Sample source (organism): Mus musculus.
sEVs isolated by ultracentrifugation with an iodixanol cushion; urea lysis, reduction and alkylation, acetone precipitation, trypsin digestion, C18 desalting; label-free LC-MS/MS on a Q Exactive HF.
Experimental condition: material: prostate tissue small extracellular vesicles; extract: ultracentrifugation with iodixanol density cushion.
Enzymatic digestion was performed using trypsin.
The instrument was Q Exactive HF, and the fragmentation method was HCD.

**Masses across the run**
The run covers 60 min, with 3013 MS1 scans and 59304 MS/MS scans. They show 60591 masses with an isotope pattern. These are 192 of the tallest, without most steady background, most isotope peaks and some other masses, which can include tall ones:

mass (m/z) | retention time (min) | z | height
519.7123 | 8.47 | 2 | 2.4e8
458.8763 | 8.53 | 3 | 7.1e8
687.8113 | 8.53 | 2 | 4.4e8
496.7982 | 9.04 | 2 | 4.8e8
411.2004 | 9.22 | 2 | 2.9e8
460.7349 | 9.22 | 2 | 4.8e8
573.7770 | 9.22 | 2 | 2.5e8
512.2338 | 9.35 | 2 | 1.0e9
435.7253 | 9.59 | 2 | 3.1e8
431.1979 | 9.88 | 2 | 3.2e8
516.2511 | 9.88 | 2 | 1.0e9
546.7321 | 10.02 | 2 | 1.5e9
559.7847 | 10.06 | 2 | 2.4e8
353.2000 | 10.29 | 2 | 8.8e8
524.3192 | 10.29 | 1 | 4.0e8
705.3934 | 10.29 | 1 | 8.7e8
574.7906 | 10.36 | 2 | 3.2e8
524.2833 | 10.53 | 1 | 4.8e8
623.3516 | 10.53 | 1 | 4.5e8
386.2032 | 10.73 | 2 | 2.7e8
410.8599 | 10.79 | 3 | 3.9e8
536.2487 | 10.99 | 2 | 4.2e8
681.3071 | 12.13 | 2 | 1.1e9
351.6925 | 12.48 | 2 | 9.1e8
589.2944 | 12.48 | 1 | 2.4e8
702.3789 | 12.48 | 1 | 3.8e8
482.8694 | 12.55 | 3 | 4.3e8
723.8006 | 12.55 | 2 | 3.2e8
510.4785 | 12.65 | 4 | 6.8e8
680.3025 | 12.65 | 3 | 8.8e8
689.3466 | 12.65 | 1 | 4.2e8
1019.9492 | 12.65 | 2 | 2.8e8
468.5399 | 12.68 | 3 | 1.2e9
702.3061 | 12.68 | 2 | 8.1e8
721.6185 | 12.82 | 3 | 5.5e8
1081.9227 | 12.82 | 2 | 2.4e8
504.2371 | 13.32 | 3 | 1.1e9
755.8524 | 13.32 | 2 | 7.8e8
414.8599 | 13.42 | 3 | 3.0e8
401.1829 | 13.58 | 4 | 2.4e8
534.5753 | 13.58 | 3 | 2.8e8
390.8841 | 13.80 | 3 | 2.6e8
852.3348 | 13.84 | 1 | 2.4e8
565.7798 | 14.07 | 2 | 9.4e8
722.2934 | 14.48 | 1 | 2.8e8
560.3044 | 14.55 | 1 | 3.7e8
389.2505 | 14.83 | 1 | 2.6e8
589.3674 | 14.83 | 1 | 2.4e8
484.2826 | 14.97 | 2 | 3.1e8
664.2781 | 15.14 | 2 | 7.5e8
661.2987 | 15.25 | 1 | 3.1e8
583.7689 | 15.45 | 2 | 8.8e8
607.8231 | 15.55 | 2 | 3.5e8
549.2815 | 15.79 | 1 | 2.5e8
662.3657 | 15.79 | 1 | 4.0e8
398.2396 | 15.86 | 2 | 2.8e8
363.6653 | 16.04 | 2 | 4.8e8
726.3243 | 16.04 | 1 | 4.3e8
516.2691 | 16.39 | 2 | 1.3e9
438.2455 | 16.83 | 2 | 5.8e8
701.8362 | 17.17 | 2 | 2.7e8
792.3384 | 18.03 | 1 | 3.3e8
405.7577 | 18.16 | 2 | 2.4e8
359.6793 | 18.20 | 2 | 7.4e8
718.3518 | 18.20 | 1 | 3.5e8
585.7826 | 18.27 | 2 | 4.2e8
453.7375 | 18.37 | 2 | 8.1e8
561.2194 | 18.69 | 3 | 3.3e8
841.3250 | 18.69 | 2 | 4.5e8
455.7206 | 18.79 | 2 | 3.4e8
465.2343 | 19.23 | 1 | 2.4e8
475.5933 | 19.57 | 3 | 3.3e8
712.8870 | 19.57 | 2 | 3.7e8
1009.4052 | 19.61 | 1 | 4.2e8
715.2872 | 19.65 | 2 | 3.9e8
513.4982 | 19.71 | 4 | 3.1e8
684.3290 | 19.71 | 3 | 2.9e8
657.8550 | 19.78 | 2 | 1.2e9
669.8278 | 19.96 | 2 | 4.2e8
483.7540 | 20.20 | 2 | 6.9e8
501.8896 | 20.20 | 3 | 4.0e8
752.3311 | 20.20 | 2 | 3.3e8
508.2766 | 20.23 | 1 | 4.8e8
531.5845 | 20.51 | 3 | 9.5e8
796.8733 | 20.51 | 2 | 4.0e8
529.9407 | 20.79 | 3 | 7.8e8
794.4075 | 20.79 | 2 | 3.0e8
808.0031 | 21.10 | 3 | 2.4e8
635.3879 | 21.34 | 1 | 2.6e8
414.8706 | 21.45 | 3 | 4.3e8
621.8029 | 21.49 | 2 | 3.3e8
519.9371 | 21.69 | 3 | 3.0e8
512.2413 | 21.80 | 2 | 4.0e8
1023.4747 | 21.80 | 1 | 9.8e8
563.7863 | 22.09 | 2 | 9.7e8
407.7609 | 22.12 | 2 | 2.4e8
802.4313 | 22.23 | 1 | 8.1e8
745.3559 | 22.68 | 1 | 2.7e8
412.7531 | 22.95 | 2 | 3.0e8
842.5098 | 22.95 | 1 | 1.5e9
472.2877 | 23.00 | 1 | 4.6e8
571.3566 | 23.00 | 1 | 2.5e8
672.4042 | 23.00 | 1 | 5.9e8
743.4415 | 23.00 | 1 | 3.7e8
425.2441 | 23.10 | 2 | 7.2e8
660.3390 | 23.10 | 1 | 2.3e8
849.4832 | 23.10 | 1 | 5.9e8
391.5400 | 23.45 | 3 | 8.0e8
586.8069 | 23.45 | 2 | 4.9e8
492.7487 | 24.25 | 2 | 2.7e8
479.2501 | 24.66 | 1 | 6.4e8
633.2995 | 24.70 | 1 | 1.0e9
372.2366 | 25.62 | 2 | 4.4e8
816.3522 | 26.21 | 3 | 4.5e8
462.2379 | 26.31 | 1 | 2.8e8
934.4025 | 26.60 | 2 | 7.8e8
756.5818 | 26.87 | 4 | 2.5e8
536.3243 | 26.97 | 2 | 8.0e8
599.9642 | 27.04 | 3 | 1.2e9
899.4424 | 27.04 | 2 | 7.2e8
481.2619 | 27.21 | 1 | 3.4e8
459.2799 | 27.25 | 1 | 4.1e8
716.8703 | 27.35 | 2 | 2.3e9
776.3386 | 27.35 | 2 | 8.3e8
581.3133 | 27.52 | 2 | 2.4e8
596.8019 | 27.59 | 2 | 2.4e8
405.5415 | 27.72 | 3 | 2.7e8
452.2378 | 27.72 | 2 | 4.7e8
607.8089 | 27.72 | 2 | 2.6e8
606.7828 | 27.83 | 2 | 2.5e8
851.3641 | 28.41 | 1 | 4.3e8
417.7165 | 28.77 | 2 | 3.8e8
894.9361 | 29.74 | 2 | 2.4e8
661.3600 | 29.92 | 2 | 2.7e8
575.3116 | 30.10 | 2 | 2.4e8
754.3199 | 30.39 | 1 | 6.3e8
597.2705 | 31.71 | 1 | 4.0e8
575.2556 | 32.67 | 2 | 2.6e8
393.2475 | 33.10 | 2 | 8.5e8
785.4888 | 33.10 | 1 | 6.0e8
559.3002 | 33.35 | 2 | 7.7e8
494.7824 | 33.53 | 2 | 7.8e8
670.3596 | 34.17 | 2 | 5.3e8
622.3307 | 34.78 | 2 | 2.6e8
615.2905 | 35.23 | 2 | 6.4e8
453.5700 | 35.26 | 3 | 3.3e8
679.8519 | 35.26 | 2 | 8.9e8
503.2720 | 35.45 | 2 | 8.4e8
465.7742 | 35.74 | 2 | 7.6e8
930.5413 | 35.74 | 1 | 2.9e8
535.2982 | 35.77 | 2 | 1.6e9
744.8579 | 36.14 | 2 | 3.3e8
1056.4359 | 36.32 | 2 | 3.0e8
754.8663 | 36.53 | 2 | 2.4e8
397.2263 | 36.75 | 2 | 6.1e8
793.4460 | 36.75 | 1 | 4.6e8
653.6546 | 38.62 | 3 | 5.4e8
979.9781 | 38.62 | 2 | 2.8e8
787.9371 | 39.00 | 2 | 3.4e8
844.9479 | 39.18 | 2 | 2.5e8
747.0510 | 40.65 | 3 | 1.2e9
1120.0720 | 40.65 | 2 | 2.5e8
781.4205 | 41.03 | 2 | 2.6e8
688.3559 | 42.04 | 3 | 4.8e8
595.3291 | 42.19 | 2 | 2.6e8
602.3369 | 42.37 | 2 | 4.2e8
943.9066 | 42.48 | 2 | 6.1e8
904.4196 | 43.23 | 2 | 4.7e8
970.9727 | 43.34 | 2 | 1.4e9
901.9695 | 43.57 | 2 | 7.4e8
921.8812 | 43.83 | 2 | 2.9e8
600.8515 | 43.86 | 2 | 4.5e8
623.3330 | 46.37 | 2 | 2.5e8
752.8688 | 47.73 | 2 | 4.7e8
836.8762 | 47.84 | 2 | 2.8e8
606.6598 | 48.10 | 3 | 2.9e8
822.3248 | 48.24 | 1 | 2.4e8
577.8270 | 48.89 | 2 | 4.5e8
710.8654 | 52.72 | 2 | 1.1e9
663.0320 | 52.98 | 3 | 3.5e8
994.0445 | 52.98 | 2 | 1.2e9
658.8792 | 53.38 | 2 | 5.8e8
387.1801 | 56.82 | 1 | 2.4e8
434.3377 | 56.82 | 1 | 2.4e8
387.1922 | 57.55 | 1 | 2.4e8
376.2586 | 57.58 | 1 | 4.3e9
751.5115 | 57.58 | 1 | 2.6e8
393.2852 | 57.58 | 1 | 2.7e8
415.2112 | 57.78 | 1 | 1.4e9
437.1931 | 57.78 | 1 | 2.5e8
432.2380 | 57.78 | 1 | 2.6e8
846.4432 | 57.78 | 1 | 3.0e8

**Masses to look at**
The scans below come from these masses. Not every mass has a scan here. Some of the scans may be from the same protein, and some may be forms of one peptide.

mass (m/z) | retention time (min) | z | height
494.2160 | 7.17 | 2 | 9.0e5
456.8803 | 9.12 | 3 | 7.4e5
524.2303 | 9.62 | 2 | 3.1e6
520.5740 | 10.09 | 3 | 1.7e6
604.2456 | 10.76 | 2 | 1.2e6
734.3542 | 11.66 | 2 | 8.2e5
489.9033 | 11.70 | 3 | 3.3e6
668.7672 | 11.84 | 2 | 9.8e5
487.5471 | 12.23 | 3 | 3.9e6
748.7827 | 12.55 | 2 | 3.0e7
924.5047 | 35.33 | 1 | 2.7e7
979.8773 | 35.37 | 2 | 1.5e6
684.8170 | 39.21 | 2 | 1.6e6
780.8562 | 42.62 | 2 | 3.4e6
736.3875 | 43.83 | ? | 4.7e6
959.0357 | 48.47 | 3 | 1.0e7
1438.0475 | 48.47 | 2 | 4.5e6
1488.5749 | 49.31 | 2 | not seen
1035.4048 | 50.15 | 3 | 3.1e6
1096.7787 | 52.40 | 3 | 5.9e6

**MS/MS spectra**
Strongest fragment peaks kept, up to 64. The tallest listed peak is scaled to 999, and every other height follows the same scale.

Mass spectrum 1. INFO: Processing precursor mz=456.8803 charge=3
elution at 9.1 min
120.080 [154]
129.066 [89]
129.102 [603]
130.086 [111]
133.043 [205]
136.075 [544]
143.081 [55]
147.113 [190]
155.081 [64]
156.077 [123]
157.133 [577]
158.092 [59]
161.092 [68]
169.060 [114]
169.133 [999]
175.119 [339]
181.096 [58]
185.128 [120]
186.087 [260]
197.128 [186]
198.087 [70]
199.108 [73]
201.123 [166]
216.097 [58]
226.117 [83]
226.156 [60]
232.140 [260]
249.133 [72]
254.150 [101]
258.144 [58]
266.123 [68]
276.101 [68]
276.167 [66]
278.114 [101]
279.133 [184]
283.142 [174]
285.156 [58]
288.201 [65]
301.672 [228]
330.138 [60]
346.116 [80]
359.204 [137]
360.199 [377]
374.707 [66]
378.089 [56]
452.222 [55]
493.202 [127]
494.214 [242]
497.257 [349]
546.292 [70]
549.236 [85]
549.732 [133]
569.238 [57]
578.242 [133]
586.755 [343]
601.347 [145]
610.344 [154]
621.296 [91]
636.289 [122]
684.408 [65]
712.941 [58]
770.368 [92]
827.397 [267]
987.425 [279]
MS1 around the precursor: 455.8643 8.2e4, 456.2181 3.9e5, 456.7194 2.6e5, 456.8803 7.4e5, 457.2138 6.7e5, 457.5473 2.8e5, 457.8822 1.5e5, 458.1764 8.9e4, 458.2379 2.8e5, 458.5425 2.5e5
Top candidate: PVGQC[Carbamidomethyl]GC[Carbamidomethyl]LHQGR [confident]
Peak labels: y(1)+ = 175.119, y(2)+ = 232.140, y(3)+ = 360.199, y(4)+ = 497.257, y(4)++ = 249.133, y(5)+ = 610.344, y(6)+ = 770.368, y(7)+ = 827.397, y(8)+ = 987.425, y(8)++ = 494.214, y(10)++ = 586.755, y(11)++ = 636.289, b(2)+ = 197.128, b(3)+ = 254.150, y(1)-NH3+ = 158.092, y(9)-NH3++ = 549.732, y(10)-NH3++ = 578.242, a(2)+ = 169.133, a(3)+ = 226.156, internal-GQ = 186.087, internal-HQ = 266.123, internal-VGQ = 285.156, internal-GQC[Carbamidomethyl] = 346.116, internal-C[Carbamidomethyl]GC[Carbamidomethyl] = 378.089, imm C(cam) = 133.043

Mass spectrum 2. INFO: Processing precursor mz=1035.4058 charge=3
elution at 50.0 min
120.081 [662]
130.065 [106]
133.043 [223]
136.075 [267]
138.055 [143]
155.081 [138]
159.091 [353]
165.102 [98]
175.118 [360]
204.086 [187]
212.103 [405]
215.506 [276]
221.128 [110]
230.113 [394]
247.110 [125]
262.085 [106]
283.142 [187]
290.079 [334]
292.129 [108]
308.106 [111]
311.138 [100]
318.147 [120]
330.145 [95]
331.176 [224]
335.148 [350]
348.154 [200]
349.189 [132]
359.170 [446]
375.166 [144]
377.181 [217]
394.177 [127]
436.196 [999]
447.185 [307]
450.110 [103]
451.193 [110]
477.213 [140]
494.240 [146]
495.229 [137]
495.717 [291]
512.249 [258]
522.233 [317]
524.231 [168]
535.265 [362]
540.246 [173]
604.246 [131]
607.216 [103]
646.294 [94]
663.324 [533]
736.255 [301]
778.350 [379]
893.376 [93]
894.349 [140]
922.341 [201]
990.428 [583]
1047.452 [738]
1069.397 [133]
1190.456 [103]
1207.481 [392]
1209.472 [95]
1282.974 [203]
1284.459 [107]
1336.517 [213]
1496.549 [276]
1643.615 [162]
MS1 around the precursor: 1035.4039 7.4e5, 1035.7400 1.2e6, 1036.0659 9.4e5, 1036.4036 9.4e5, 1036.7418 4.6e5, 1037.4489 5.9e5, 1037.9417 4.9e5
Top candidate: GATFYPGYEC[Carbamidomethyl]EWFC[Carbamidomethyl]EC[Carbamidomethyl]GPDDQVTC[Carbamidomethyl]R [confident]
Peak labels: y(1)+ = 175.118, y(2)+ = 335.148, y(3)+ = 436.196, y(4)+ = 535.265, y(5)+ = 663.324, y(6)+ = 778.350, y(7)+ = 893.376, y(8)+ = 990.428, y(8)++ = 495.717, y(9)+ = 1047.452, y(9)++ = 524.231, y(10)+ = 1207.481, y(10)++ = 604.246, y(11)+ = 1336.517, y(12)+ = 1496.549, y(13)+ = 1643.615, y(20)++ = 1282.974, b(3)+ = 230.113, b(4)+ = 377.181, b(5)+ = 540.246, y(5)-NH3+ = 646.294, y(10)-NH3+ = 1190.456, b(3)-H2O+ = 212.103, b(4)-H2O+ = 359.170, b(5)-H2O+ = 522.233, a(4)+ = 349.189, a(5)+ = 512.249, internal-PG = 155.081, internal-TC[Carbamidomethyl] = 262.085, internal-FY-CO = 283.142, internal-EC[Carbamidomethyl] = 290.079, internal-FC[Carbamidomethyl] = 308.106, internal-FY = 311.138, internal-PGYE = 447.185, internal-C[Carbamidomethyl]EC[Carbamidomethyl] = 450.110, internal-PGYEC[Carbamidomethyl] = 607.216, internal-PGYEC[Carbamidomethyl]E = 736.255, imm F = 120.081, imm C(cam) = 133.043, imm Y = 136.075, imm W = 159.091

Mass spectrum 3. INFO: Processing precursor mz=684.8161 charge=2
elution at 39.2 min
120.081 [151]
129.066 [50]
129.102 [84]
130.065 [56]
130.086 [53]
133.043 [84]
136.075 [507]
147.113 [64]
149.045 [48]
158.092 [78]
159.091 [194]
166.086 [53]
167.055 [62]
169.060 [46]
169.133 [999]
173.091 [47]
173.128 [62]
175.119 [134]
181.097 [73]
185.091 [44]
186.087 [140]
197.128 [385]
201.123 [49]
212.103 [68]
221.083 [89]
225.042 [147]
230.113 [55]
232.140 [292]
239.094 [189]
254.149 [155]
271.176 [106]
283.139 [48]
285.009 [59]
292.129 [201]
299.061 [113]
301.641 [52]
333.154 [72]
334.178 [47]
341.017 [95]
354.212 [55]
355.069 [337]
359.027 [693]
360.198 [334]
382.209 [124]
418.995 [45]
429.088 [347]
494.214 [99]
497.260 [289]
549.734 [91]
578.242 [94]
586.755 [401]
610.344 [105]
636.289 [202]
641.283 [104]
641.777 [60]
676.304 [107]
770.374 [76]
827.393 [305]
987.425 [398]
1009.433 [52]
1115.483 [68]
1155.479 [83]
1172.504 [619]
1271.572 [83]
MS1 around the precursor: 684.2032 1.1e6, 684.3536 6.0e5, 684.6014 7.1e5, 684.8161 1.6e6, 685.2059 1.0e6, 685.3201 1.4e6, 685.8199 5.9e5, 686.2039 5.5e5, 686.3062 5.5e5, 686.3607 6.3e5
The same neutral mass as scan 1, at another charge, but 30 min later. Shared peaks include scan 1's y(4)+, y(5)+, y(6)+, y(7)+, y(8)+, y(8)++, y(10)++ and y(11)++.
Top candidate: PVGQC[Carbamidomethyl]GC[Carbamidomethyl]LHQGR [confident]
Peak labels: y(1)+ = 175.119, y(2)+ = 232.140, y(3)+ = 360.198, y(4)+ = 497.260, y(5)+ = 610.344, y(6)+ = 770.374, y(7)+ = 827.393, y(8)+ = 987.425, y(8)++ = 494.214, y(9)+ = 1115.483, y(10)+ = 1172.504, y(10)++ = 586.755, y(11)+ = 1271.572, y(11)++ = 636.289, b(2)+ = 197.128, b(3)+ = 254.149, b(4)+ = 382.209, b(9)+ = 1009.433, y(1)-NH3+ = 158.092, y(9)-NH3++ = 549.734, y(10)-NH3+ = 1155.479, y(10)-NH3++ = 578.242, a(2)+ = 169.133, a(4)+ = 354.212, p-NH3++ = 676.304, internal-GQ = 186.087, imm C(cam) = 133.043

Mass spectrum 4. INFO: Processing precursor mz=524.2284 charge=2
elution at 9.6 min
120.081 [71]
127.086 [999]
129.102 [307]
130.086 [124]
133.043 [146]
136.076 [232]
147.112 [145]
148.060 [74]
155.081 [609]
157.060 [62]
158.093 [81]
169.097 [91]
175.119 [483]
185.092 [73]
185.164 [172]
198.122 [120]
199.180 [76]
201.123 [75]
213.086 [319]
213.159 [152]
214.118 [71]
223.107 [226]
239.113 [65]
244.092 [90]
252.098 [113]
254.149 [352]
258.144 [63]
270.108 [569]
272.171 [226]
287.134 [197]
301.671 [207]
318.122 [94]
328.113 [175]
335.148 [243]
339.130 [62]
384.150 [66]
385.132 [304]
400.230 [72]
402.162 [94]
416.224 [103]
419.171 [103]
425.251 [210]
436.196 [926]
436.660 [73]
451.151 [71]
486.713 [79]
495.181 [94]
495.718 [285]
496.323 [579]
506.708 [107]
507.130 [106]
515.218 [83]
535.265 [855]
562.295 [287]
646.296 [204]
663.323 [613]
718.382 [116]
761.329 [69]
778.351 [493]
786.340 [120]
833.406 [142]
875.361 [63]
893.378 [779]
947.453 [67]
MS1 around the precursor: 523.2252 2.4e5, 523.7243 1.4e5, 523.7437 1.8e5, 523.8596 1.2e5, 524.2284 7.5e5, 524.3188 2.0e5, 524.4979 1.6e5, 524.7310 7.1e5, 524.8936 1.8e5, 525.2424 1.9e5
Against scan 2, this peptide measures about 2056.75 Da lighter. Shared peaks include that scan's y(1)+, y(2)+, y(3)+, y(4)+, y(5)+, y(6)+, y(7)+ and y(8)++.
Top candidate: GPDDQVTC[Carbamidomethyl]R [confident]
Peak labels: y(1)+ = 175.119, y(2)+ = 335.148, y(3)+ = 436.196, y(4)+ = 535.265, y(5)+ = 663.323, y(6)+ = 778.351, y(7)+ = 893.378, y(8)++ = 495.718, b(2)+ = 155.081, b(3)+ = 270.108, b(4)+ = 385.132, y(1)-NH3+ = 158.093, y(2)-NH3+ = 318.122, y(3)-NH3+ = 419.171, y(5)-NH3+ = 646.296, y(6)-NH3+ = 761.329, y(7)-H2O+ = 875.361, y(8)-H2O++ = 486.713, b(3)-H2O+ = 252.098, b(5)-H2O+ = 495.181, a(2)+ = 127.086, p-H2O++ = 515.218, internal-PD-CO = 185.092, internal-VT = 201.123, internal-PD = 213.086, internal-DQ = 244.092, internal-PDD = 328.113, imm C(cam) = 133.043

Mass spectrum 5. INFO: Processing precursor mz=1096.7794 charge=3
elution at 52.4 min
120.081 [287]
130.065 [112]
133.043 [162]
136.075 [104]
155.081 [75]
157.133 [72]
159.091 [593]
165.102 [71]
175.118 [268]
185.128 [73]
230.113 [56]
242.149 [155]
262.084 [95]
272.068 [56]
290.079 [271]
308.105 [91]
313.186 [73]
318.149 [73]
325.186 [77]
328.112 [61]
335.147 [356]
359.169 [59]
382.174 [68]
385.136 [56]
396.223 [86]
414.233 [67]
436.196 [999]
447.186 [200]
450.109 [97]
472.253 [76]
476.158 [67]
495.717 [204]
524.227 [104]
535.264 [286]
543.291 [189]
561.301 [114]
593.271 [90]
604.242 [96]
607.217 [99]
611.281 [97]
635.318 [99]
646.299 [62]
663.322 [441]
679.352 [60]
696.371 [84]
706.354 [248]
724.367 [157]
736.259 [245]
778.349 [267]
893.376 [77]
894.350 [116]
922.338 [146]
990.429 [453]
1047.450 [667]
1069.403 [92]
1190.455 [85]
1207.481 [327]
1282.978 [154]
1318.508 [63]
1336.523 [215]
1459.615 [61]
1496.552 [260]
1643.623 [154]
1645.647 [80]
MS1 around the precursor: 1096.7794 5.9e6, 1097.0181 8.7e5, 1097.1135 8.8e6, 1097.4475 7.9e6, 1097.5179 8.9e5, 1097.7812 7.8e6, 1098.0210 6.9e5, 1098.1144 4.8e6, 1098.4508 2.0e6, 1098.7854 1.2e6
Compared with scan 2, the neutral mass is about 184.12 Da heavier. Recurring here: scan 2's y(9)+, y(9)++, y(10)+, y(10)++, y(11)+, y(12)+, y(13)+ and y(20)++. Shifted by that mass: scan 2's b(3)+ to 414.233 (b(5)+ here), b(4)+ to 561.301 (b(6)+ here), b(5)+ to 724.367 (b(7)+ here).
Top candidate: ALGATFYPGYEC[Carbamidomethyl]EWFC[Carbamidomethyl]EC[Carbamidomethyl]GPDDQVTC[Carbamidomethyl]R [confident]
Peak labels: y(1)+ = 175.118, y(2)+ = 335.147, y(3)+ = 436.196, y(4)+ = 535.264, y(5)+ = 663.322, y(6)+ = 778.349, y(7)+ = 893.376, y(8)+ = 990.429, y(8)++ = 495.717, y(9)+ = 1047.450, y(9)++ = 524.227, y(10)+ = 1207.481, y(10)++ = 604.242, y(11)+ = 1336.523, y(12)+ = 1496.552, y(13)+ = 1643.623, y(20)++ = 1282.978, b(2)+ = 185.128, b(3)+ = 242.149, b(4)+ = 313.186, b(5)+ = 414.233, b(6)+ = 561.301, b(7)+ = 724.367, b(13)+ = 1459.615, y(5)-NH3+ = 646.299, y(10)-NH3+ = 1190.455, y(11)-H2O+ = 1318.508, b(5)-H2O+ = 396.223, b(6)-H2O+ = 543.291, b(7)-H2O+ = 706.354, a(2)+ = 157.133, a(7)+ = 696.371, internal-PG = 155.081, internal-GAT = 230.113, internal-TC[Carbamidomethyl] = 262.084, internal-EC[Carbamidomethyl]-H2O = 272.068, internal-EC[Carbamidomethyl] = 290.079, internal-FC[Carbamidomethyl] = 308.105, internal-PDD = 328.112, internal-GPDD = 385.136, internal-PGYE = 447.186, internal-C[Carbamidomethyl]EC[Carbamidomethyl] = 450.109, internal-C[Carbamidomethyl]EW = 476.158, internal-PGYEC[Carbamidomethyl] = 607.217, internal-PGYEC[Carbamidomethyl]E = 736.259, imm F = 120.081, imm C(cam) = 133.043, imm Y = 136.075, imm W = 159.091

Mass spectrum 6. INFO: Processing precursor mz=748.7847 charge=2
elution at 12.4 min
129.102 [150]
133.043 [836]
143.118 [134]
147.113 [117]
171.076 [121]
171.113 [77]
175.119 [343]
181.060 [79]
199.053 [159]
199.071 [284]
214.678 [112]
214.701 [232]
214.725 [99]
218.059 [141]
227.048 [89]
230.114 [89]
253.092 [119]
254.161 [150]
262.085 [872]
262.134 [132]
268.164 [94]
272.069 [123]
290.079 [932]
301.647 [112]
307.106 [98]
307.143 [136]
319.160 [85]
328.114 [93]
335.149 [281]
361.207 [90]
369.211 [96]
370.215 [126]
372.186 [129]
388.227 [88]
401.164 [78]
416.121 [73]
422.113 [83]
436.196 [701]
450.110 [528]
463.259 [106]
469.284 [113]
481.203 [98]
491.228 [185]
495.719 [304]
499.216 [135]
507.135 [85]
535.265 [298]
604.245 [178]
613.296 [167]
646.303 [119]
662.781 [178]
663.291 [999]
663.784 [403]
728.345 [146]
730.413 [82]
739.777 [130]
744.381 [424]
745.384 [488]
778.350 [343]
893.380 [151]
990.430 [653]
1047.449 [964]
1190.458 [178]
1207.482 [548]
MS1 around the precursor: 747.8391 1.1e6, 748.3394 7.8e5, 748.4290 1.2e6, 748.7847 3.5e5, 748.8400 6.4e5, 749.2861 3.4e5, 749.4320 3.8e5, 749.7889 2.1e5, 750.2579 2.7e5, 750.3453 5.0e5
Relative to scan 4, this peptide measures about 449.11 Da heavier. Recurring here: scan 4's y(1)+, y(2)+, y(3)+, y(4)+, y(6)+, y(7)+ and y(8)++.
Top candidate: C[Carbamidomethyl]EC[Carbamidomethyl]GPDDQVTC[Carbamidomethyl]R [confident]
Peak labels: y(1)+ = 175.119, y(2)+ = 335.149, y(3)+ = 436.196, y(4)+ = 535.265, y(6)+ = 778.350, y(7)+ = 893.380, y(8)+ = 990.430, y(8)++ = 495.719, y(9)+ = 1047.449, y(10)+ = 1207.482, y(10)++ = 604.245, b(2)+ = 290.079, b(3)+ = 450.110, b(4)+ = 507.135, y(5)-NH3+ = 646.303, y(10)-NH3+ = 1190.458, b(2)-H2O+ = 272.069, a(1)+ = 133.043, a(2)+ = 262.085, a(3)+ = 422.113, p-H2O++ = 739.777, internal-C[Carbamidomethyl]G = 218.059, internal-PDD = 328.114

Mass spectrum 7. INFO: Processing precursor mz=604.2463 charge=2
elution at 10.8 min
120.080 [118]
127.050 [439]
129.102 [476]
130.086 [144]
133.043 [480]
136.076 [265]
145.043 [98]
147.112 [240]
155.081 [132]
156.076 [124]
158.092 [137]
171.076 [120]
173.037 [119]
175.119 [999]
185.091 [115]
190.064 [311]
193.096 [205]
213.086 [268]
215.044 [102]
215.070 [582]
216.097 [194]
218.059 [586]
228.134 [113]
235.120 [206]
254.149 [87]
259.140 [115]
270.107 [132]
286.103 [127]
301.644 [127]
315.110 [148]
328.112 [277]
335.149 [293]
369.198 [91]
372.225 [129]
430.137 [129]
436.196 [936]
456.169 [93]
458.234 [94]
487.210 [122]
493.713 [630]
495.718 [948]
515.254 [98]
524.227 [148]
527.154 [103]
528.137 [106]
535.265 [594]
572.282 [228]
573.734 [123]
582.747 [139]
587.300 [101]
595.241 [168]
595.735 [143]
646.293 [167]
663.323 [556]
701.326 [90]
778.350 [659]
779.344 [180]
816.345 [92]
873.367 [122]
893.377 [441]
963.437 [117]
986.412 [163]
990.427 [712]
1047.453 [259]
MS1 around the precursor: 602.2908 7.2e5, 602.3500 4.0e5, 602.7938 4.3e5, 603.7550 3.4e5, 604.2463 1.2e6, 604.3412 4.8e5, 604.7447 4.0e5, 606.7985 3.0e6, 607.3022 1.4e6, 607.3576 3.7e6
Relative to scan 4, the neutral mass is about 160.04 Da heavier. Recurring here: that scan's y(1)+, y(2)+, y(3)+, y(4)+, y(5)+, y(6)+, y(7)+ and y(8)++. Shifted by that mass: scan 4's b(2)+ to 315.110 (b(3)+ here), b(3)+ to 430.137 (b(4)+ here).
Top candidate: C[Carbamidomethyl]GPDDQVTC[Carbamidomethyl]R [confident]
Peak labels: y(1)+ = 175.119, y(2)+ = 335.149, y(3)+ = 436.196, y(4)+ = 535.265, y(5)+ = 663.323, y(6)+ = 778.350, y(7)+ = 893.377, y(8)+ = 990.427, y(8)++ = 495.718, y(9)+ = 1047.453, y(9)++ = 524.227, b(2)+ = 218.059, b(3)+ = 315.110, b(4)+ = 430.137, y(1)-NH3+ = 158.092, y(5)-NH3+ = 646.293, b(5)-H2O+ = 527.154, a(1)+ = 133.043, a(2)+ = 190.064, p-H2O++ = 595.241, p-NH3++ = 595.735, internal-GP = 155.081, internal-PD-CO = 185.091, internal-PD = 213.086, internal-QV = 228.134, internal-GPD = 270.107, internal-PDD = 328.112, internal-PDDQ = 456.169

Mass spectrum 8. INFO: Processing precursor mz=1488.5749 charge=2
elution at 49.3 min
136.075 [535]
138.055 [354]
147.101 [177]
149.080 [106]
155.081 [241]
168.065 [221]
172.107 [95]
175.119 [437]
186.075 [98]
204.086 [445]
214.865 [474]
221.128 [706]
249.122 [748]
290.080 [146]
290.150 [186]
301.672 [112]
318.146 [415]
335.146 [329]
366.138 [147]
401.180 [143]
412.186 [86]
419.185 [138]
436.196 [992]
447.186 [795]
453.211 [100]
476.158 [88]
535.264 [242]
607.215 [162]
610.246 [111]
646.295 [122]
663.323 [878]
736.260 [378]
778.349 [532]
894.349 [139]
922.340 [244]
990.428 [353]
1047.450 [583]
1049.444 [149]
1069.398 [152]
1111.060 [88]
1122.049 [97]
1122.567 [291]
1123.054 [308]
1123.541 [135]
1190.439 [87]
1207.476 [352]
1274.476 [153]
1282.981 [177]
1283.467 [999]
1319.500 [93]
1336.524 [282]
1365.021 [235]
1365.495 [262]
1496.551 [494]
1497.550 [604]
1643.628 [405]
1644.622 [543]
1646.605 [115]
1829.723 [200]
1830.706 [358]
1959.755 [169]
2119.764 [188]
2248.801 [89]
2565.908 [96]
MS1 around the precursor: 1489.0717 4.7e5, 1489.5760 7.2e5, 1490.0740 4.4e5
Compared with scan 2, this peptide measures about 128.06 Da lighter. Recurring here: scan 2's y(6)+, y(8)+, y(9)+, y(10)+, y(11)+, y(12)+, y(13)+ and y(20)++. Shifted by that mass: that scan's b(4)+ to 249.122 (b(2)+ here), b(5)+ to 412.186 (b(3)+ here).
Top candidate: TFYPGYEC[Carbamidomethyl]EWFC[Carbamidomethyl]EC[Carbamidomethyl]GPDDQVTC[Carbamidomethyl]R [confident]
Peak labels: y(1)+ = 175.119, y(2)+ = 335.146, y(3)+ = 436.196, y(4)+ = 535.264, y(5)+ = 663.323, y(6)+ = 778.349, y(8)+ = 990.428, y(9)+ = 1047.450, y(10)+ = 1207.476, y(11)+ = 1336.524, y(12)+ = 1496.551, y(13)+ = 1643.628, y(20)++ = 1282.981, b(2)+ = 249.122, b(3)+ = 412.186, y(5)-NH3+ = 646.295, y(11)-NH3+ = 1319.500, y(20)-NH3++ = 1274.476, a(2)+ = 221.128, internal-PG = 155.081, internal-EC[Carbamidomethyl] = 290.080, internal-YPG = 318.146, internal-PGYE = 447.186, internal-C[Carbamidomethyl]EW = 476.158, internal-PGYEC[Carbamidomethyl] = 607.215, internal-PGYEC[Carbamidomethyl]E = 736.260, imm Y = 136.075, y(12)+ 13C = 1497.550, y(13)+ 13C = 1644.622

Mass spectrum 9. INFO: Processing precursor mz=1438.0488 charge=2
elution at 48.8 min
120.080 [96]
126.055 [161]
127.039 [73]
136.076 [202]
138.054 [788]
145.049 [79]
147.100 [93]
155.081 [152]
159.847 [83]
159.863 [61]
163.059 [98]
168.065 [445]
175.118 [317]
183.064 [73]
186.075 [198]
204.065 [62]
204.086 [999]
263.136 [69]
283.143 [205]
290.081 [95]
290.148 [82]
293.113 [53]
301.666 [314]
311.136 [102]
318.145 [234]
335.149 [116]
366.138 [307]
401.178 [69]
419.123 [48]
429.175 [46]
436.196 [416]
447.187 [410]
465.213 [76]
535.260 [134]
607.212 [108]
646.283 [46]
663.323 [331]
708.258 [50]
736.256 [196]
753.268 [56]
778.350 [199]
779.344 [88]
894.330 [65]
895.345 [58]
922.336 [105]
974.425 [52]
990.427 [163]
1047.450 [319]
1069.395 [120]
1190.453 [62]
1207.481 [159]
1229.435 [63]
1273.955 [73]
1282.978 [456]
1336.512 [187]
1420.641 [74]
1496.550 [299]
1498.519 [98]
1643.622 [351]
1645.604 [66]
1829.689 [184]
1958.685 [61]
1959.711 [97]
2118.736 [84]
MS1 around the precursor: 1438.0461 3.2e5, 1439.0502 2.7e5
Relative to scan 8, the neutral mass is about 101.05 Da lighter. Recurring here: scan 8's y(6)+, y(8)+, y(9)+, y(10)+, y(11)+, y(12)+, y(13)+ and y(20)++. Shifted by that mass: scan 8's b(3)+ to 311.136 (b(2)+ here).
Top candidate: FYPGYEC[Carbamidomethyl]EWFC[Carbamidomethyl]EC[Carbamidomethyl]GPDDQVTC[Carbamidomethyl]R [confident]
Peak labels: y(1)+ = 175.118, y(2)+ = 335.149, y(3)+ = 436.196, y(4)+ = 535.260, y(5)+ = 663.323, y(6)+ = 778.350, y(8)+ = 990.427, y(9)+ = 1047.450, y(10)+ = 1207.481, y(11)+ = 1336.512, y(12)+ = 1496.550, y(13)+ = 1643.622, y(14)+ = 1829.689, y(20)++ = 1282.978, b(2)+ = 311.136, b(4)+ = 465.213, y(10)-NH3+ = 1190.453, y(20)-H2O++ = 1273.955, a(2)+ = 283.143, internal-PG = 155.081, internal-EC[Carbamidomethyl] = 290.081, internal-YE = 293.113, internal-YPG = 318.145, internal-EC[Carbamidomethyl]E = 419.123, internal-PGYE = 447.187, internal-PGYEC[Carbamidomethyl] = 607.212, internal-PGYEC[Carbamidomethyl]E = 736.256, imm F = 120.080, imm Y = 136.076

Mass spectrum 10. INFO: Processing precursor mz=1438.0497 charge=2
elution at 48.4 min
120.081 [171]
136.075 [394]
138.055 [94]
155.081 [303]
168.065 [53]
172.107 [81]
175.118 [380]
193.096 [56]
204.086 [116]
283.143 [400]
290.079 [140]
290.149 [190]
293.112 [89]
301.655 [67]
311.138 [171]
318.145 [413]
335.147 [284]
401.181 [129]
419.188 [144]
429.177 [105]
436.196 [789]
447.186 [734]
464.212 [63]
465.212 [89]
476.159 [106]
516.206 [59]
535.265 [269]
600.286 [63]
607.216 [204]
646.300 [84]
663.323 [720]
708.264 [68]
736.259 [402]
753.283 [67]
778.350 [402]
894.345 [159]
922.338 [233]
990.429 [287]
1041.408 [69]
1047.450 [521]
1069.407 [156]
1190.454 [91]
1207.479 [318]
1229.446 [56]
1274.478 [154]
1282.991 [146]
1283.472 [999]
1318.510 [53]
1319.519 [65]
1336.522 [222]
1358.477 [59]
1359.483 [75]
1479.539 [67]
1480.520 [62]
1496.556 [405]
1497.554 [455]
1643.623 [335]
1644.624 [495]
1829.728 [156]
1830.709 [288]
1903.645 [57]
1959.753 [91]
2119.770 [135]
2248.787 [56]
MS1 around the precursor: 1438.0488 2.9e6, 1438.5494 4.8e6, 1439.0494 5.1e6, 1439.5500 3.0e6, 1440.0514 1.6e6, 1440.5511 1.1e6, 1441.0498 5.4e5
The same precursor as scan 9 and at about the same time. The peaks in common include that scan's y(6)+, y(8)+, y(9)+, y(10)+, y(11)+, y(12)+, y(13)+ and y(20)++.
Top candidate: FYPGYEC[Carbamidomethyl]EWFC[Carbamidomethyl]EC[Carbamidomethyl]GPDDQVTC[Carbamidomethyl]R [confident]
Peak labels: y(1)+ = 175.118, y(2)+ = 335.147, y(3)+ = 436.196, y(4)+ = 535.265, y(5)+ = 663.323, y(6)+ = 778.350, y(8)+ = 990.429, y(9)+ = 1047.450, y(10)+ = 1207.479, y(11)+ = 1336.522, y(12)+ = 1496.556, y(13)+ = 1643.623, y(20)++ = 1282.991, b(2)+ = 311.138, b(4)+ = 465.212, y(5)-NH3+ = 646.300, y(10)-NH3+ = 1190.454, y(11)-H2O+ = 1318.510, y(12)-NH3+ = 1479.539, y(20)-NH3++ = 1274.478, a(2)+ = 283.143, internal-PG = 155.081, internal-EC[Carbamidomethyl] = 290.079, internal-YE = 293.112, internal-YPG = 318.145, internal-PGYE = 447.186, internal-C[Carbamidomethyl]EW = 476.159, internal-PGYEC[Carbamidomethyl] = 607.216, internal-PGYEC[Carbamidomethyl]E = 736.259, imm F = 120.081, imm Y = 136.075, y(11)-H2O+ 13C = 1319.519, y(12)+ 13C = 1497.554, y(13)+ 13C = 1644.624

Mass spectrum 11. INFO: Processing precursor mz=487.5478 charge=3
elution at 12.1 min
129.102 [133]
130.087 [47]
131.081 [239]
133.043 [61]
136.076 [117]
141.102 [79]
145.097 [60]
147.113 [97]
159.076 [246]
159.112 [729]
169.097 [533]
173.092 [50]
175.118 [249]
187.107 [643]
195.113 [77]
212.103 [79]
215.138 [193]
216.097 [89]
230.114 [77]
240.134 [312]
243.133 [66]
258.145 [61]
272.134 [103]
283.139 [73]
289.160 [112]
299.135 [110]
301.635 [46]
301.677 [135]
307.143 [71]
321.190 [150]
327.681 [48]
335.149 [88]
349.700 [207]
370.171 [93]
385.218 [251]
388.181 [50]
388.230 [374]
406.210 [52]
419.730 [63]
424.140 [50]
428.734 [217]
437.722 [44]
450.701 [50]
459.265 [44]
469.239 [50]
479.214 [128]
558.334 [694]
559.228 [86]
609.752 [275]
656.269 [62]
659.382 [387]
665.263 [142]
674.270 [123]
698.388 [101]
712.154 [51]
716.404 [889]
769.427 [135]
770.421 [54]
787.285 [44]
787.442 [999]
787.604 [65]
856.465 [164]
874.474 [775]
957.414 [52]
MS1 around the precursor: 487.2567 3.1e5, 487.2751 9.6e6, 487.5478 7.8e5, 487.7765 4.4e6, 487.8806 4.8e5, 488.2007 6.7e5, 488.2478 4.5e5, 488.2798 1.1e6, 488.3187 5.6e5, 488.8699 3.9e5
Top candidate: IETC[Carbamidomethyl]GIH[Carbamidomethyl]EEC[Carbamidomethyl]R [unlikely]; IETC[Carbamidomethyl]GIHEE[Carbamidomethyl]C[Carbamidomethyl]R [unlikely]; IETC[Carbamidomethyl]GIHE[Carbamidomethyl]EC[Carbamidomethyl]R [unlikely]
Peak labels, taking the likeliest candidate: y(1)+ = 175.118, y(2)+ = 335.149, y(6)++ = 450.701, y(7)+ = 957.414, y(7)++ = 479.214, y(8)++ = 559.228, y(9)++ = 609.752, y(10)++ = 674.270, b(2)+ = 243.133, y(10)-H2O++ = 665.263, a(2)+ = 215.138, imm C(cam) = 133.043

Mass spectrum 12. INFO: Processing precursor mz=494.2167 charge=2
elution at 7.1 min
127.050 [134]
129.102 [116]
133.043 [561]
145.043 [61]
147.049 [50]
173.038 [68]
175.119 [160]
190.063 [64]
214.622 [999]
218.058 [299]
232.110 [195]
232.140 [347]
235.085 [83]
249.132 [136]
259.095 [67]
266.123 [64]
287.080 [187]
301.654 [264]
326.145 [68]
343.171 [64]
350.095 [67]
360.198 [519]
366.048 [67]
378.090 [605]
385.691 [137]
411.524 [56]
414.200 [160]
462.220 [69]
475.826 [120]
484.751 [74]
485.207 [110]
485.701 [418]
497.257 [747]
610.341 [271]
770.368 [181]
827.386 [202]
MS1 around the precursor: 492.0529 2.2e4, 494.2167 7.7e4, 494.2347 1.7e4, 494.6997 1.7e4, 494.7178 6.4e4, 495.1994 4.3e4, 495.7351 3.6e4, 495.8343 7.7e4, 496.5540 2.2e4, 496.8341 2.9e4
Relative to scan 3, the neutral mass is about 381.20 Da lighter. The peaks in common include that scan's y(1)+, y(2)+, y(3)+, y(4)+, y(5)+, y(6)+ and y(7)+.
Top candidate: C[Carbamidomethyl]GC[Carbamidomethyl]LHQGR [confident]
Peak labels: y(1)+ = 175.119, y(2)+ = 232.140, y(3)+ = 360.198, y(4)+ = 497.257, y(4)++ = 249.132, y(5)+ = 610.341, y(6)+ = 770.368, y(6)++ = 385.691, y(7)+ = 827.386, y(7)++ = 414.200, b(2)+ = 218.058, b(3)+ = 378.090, y(3)-NH3+ = 343.171, a(1)+ = 133.043, a(2)+ = 190.063, a(3)+ = 350.095, p-H2O++ = 485.207, p-NH3++ = 485.701, internal-HQ = 266.123

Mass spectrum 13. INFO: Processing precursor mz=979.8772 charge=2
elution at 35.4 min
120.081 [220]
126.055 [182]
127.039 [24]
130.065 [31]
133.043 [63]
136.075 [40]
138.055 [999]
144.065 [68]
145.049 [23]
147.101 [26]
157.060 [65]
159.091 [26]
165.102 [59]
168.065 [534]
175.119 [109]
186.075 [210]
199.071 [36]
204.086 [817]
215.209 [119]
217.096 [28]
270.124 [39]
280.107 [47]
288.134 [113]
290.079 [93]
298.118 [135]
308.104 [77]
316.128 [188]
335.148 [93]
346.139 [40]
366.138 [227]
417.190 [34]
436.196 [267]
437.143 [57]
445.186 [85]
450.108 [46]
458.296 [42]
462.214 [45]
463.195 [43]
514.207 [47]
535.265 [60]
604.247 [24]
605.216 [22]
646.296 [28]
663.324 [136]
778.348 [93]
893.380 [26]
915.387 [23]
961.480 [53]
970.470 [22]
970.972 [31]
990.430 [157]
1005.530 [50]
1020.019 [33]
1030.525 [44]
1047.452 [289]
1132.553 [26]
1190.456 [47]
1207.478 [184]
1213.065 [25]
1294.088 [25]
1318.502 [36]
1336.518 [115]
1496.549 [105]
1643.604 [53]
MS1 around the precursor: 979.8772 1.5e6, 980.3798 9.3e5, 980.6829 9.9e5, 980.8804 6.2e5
Compared with scan 6, this peptide measures about 462.18 Da heavier. The peaks in common include that scan's y(3)+, y(4)+, y(6)+, y(7)+, y(8)+, y(9)+, y(10)+ and y(10)++.
Top candidate: EWFC[Carbamidomethyl]EC[Carbamidomethyl]GPDDQVTC[Carbamidomethyl]R [confident]
Peak labels: y(1)+ = 175.119, y(2)+ = 335.148, y(3)+ = 436.196, y(4)+ = 535.265, y(5)+ = 663.324, y(6)+ = 778.348, y(7)+ = 893.380, y(8)+ = 990.430, y(9)+ = 1047.452, y(10)+ = 1207.478, y(10)++ = 604.247, y(11)+ = 1336.518, y(12)+ = 1496.549, y(13)+ = 1643.604, b(2)+ = 316.128, b(3)+ = 463.195, y(5)-NH3+ = 646.296, y(10)-NH3+ = 1190.456, y(11)-H2O+ = 1318.502, b(2)-H2O+ = 298.118, b(3)-H2O+ = 445.186, b(4)-H2O+ = 605.216, a(2)+ = 288.134, internal-C[Carbamidomethyl]EC[Carbamidomethyl] = 450.108, imm F = 120.081, imm C(cam) = 133.043, imm W = 159.091

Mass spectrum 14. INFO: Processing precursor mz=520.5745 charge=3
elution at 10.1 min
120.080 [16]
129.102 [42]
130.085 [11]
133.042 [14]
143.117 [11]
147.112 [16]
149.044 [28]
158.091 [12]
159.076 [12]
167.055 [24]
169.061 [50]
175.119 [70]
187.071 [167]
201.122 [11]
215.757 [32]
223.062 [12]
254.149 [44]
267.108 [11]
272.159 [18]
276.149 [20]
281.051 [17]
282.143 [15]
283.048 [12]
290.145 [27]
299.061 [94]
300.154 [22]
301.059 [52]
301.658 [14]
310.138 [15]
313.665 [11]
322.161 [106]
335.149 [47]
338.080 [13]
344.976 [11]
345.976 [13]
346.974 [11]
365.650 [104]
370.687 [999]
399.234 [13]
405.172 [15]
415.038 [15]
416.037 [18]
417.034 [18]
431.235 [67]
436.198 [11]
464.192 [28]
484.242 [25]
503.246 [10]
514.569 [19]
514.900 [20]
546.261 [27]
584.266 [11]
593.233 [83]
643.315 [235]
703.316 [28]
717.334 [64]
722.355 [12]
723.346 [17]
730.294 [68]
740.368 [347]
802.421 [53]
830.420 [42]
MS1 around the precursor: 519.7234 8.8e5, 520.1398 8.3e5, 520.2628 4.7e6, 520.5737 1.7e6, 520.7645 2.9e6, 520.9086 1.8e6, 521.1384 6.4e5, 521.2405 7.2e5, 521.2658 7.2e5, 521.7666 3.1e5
Top candidate: RIETC[Carbamidomethyl]GIHEEC[Carbamidomethyl]R [confident]
Peak labels: y(1)+ = 175.119, y(2)+ = 335.149, y(3)+ = 464.192, y(4)+ = 593.233, y(5)+ = 730.294, y(5)++ = 365.650, b(3)+ = 399.234, b(6)+ = 717.334, b(7)+ = 830.420, b(8)++ = 484.242, y(1)-NH3+ = 158.091, a(7)+ = 802.421, p-H2O+++ = 514.569, p-NH3+++ = 514.900, imm C(cam) = 133.042

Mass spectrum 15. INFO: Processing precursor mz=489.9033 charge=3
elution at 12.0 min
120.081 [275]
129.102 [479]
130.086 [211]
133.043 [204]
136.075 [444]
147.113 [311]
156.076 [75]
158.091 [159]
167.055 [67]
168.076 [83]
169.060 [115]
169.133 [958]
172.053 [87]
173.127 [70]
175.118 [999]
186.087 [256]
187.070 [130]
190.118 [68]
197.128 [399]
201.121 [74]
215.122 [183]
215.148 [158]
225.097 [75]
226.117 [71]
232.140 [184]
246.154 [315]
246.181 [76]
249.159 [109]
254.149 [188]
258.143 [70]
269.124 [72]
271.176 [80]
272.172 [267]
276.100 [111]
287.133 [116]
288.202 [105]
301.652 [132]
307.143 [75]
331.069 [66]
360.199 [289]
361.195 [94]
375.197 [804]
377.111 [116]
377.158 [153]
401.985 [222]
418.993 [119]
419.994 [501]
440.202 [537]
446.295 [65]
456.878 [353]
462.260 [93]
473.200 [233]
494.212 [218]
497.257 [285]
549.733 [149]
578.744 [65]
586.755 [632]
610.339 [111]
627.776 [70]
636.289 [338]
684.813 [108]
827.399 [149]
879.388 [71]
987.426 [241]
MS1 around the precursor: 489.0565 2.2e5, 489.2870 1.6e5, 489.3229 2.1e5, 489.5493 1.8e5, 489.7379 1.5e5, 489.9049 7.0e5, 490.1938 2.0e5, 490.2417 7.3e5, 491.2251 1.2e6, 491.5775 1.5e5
Against scan 1, this peptide measures about 99.07 Da heavier. Shared peaks include that scan's y(3)+, y(4)+, y(5)+, y(7)+, y(8)+, y(8)++, y(10)++ and y(11)++.
Top candidate: VPVGQC[Carbamidomethyl]GC[Carbamidomethyl]LHQGR [confident]
Peak labels: y(1)+ = 175.118, y(2)+ = 232.140, y(3)+ = 360.199, y(4)+ = 497.257, y(5)+ = 610.339, y(7)+ = 827.399, y(8)+ = 987.426, y(8)++ = 494.212, y(10)++ = 586.755, y(11)++ = 636.289, y(12)++ = 684.813, y(12)+++ = 456.878, b(2)+ = 197.128, y(1)-NH3+ = 158.091, y(9)-NH3++ = 549.733, y(11)-NH3++ = 627.776, a(2)+ = 169.133, internal-PVG = 254.149, imm C(cam) = 133.043

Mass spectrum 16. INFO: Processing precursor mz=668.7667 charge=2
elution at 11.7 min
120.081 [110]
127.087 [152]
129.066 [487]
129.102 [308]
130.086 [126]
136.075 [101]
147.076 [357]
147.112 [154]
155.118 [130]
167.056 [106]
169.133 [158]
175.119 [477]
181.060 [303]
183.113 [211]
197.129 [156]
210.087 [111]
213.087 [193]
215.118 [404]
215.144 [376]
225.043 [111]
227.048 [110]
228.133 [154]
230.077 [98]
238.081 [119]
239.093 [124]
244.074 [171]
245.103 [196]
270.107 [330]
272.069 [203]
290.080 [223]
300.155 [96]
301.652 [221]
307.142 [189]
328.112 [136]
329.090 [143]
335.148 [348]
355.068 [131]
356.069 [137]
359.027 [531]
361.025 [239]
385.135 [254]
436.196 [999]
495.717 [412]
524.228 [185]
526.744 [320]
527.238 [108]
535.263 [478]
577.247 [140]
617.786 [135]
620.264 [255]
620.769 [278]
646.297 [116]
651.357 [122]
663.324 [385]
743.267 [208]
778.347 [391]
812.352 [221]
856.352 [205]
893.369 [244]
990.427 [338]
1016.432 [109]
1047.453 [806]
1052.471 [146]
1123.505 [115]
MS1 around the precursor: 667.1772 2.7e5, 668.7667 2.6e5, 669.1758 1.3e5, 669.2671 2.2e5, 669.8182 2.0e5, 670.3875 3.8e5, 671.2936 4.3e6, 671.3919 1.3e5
Relative to scan 7, the neutral mass is about 129.04 Da heavier. Recurring here: that scan's y(4)+, y(5)+, y(6)+, y(7)+, y(8)+, y(8)++, y(9)+ and y(9)++.
Top candidate: EC[Carbamidomethyl]GPDDQVTC[Carbamidomethyl]R [confident]
Peak labels: y(1)+ = 175.119, y(2)+ = 335.148, y(3)+ = 436.196, y(4)+ = 535.263, y(5)+ = 663.324, y(6)+ = 778.347, y(7)+ = 893.369, y(8)+ = 990.427, y(8)++ = 495.717, y(9)+ = 1047.453, y(9)++ = 524.228, b(2)+ = 290.080, y(5)-NH3+ = 646.297, b(2)-H2O+ = 272.069, b(3)-H2O+ = 329.090, internal-GPD = 270.107, internal-PDD = 328.112, internal-GPDD = 385.135

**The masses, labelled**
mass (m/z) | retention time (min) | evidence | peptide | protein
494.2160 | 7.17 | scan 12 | C[Carbamidomethyl]GC[Carbamidomethyl]LHQGR | Fcgbpl1
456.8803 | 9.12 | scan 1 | PVGQC[Carbamidomethyl]GC[Carbamidomethyl]LHQGR | Fcgbpl1
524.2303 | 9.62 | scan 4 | GPDDQVTC[Carbamidomethyl]R | Fcgbpl1
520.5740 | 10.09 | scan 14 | RIETC[Carbamidomethyl]GIHEEC[Carbamidomethyl]R | Fcgbpl1
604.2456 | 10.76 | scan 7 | C[Carbamidomethyl]GPDDQVTC[Carbamidomethyl]R | Fcgbpl1
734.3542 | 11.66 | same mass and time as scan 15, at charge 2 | VPVGQC[Carbamidomethyl]GC[Carbamidomethyl]LHQGR | Fcgbpl1
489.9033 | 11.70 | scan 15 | VPVGQC[Carbamidomethyl]GC[Carbamidomethyl]LHQGR | Fcgbpl1
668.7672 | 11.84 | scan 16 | EC[Carbamidomethyl]GPDDQVTC[Carbamidomethyl]R | Fcgbpl1
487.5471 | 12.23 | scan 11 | IETC[Carbamidomethyl]GIH[Carbamidomethyl]EEC[Carbamidomethyl]R (only a guess) | Fcgbpl1, if the peptide is right
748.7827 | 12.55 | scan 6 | C[Carbamidomethyl]EC[Carbamidomethyl]GPDDQVTC[Carbamidomethyl]R | Fcgbpl1
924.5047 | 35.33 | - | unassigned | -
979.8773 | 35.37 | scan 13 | EWFC[Carbamidomethyl]EC[Carbamidomethyl]GPDDQVTC[Carbamidomethyl]R | Fcgbpl1
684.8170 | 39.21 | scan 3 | PVGQC[Carbamidomethyl]GC[Carbamidomethyl]LHQGR | Fcgbpl1
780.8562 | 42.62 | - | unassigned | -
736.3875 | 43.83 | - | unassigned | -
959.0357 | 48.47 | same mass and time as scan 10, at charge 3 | FYPGYEC[Carbamidomethyl]EWFC[Carbamidomethyl]EC[Carbamidomethyl]GPDDQVTC[Carbamidomethyl]R | Fcgbpl1
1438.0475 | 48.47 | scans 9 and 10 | FYPGYEC[Carbamidomethyl]EWFC[Carbamidomethyl]EC[Carbamidomethyl]GPDDQVTC[Carbamidomethyl]R | Fcgbpl1
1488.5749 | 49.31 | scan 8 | TFYPGYEC[Carbamidomethyl]EWFC[Carbamidomethyl]EC[Carbamidomethyl]GPDDQVTC[Carbamidomethyl]R | Fcgbpl1
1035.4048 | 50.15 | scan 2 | GATFYPGYEC[Carbamidomethyl]EWFC[Carbamidomethyl]EC[Carbamidomethyl]GPDDQVTC[Carbamidomethyl]R | Fcgbpl1
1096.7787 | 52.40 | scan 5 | ALGATFYPGYEC[Carbamidomethyl]EWFC[Carbamidomethyl]EC[Carbamidomethyl]GPDDQVTC[Carbamidomethyl]R | Fcgbpl1

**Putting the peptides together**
- Scans 1, 2, 3, 4, 5, 6, 7, 8, 9, 10, 12, 13, 14, 15 and 16: 13 peptides of Mucin-2 (Fcgbpl1, E9PVG8). These scans cover residues 1964-1976 and 1979-2016 of its 2581 residues. Scan 11 may belong here too.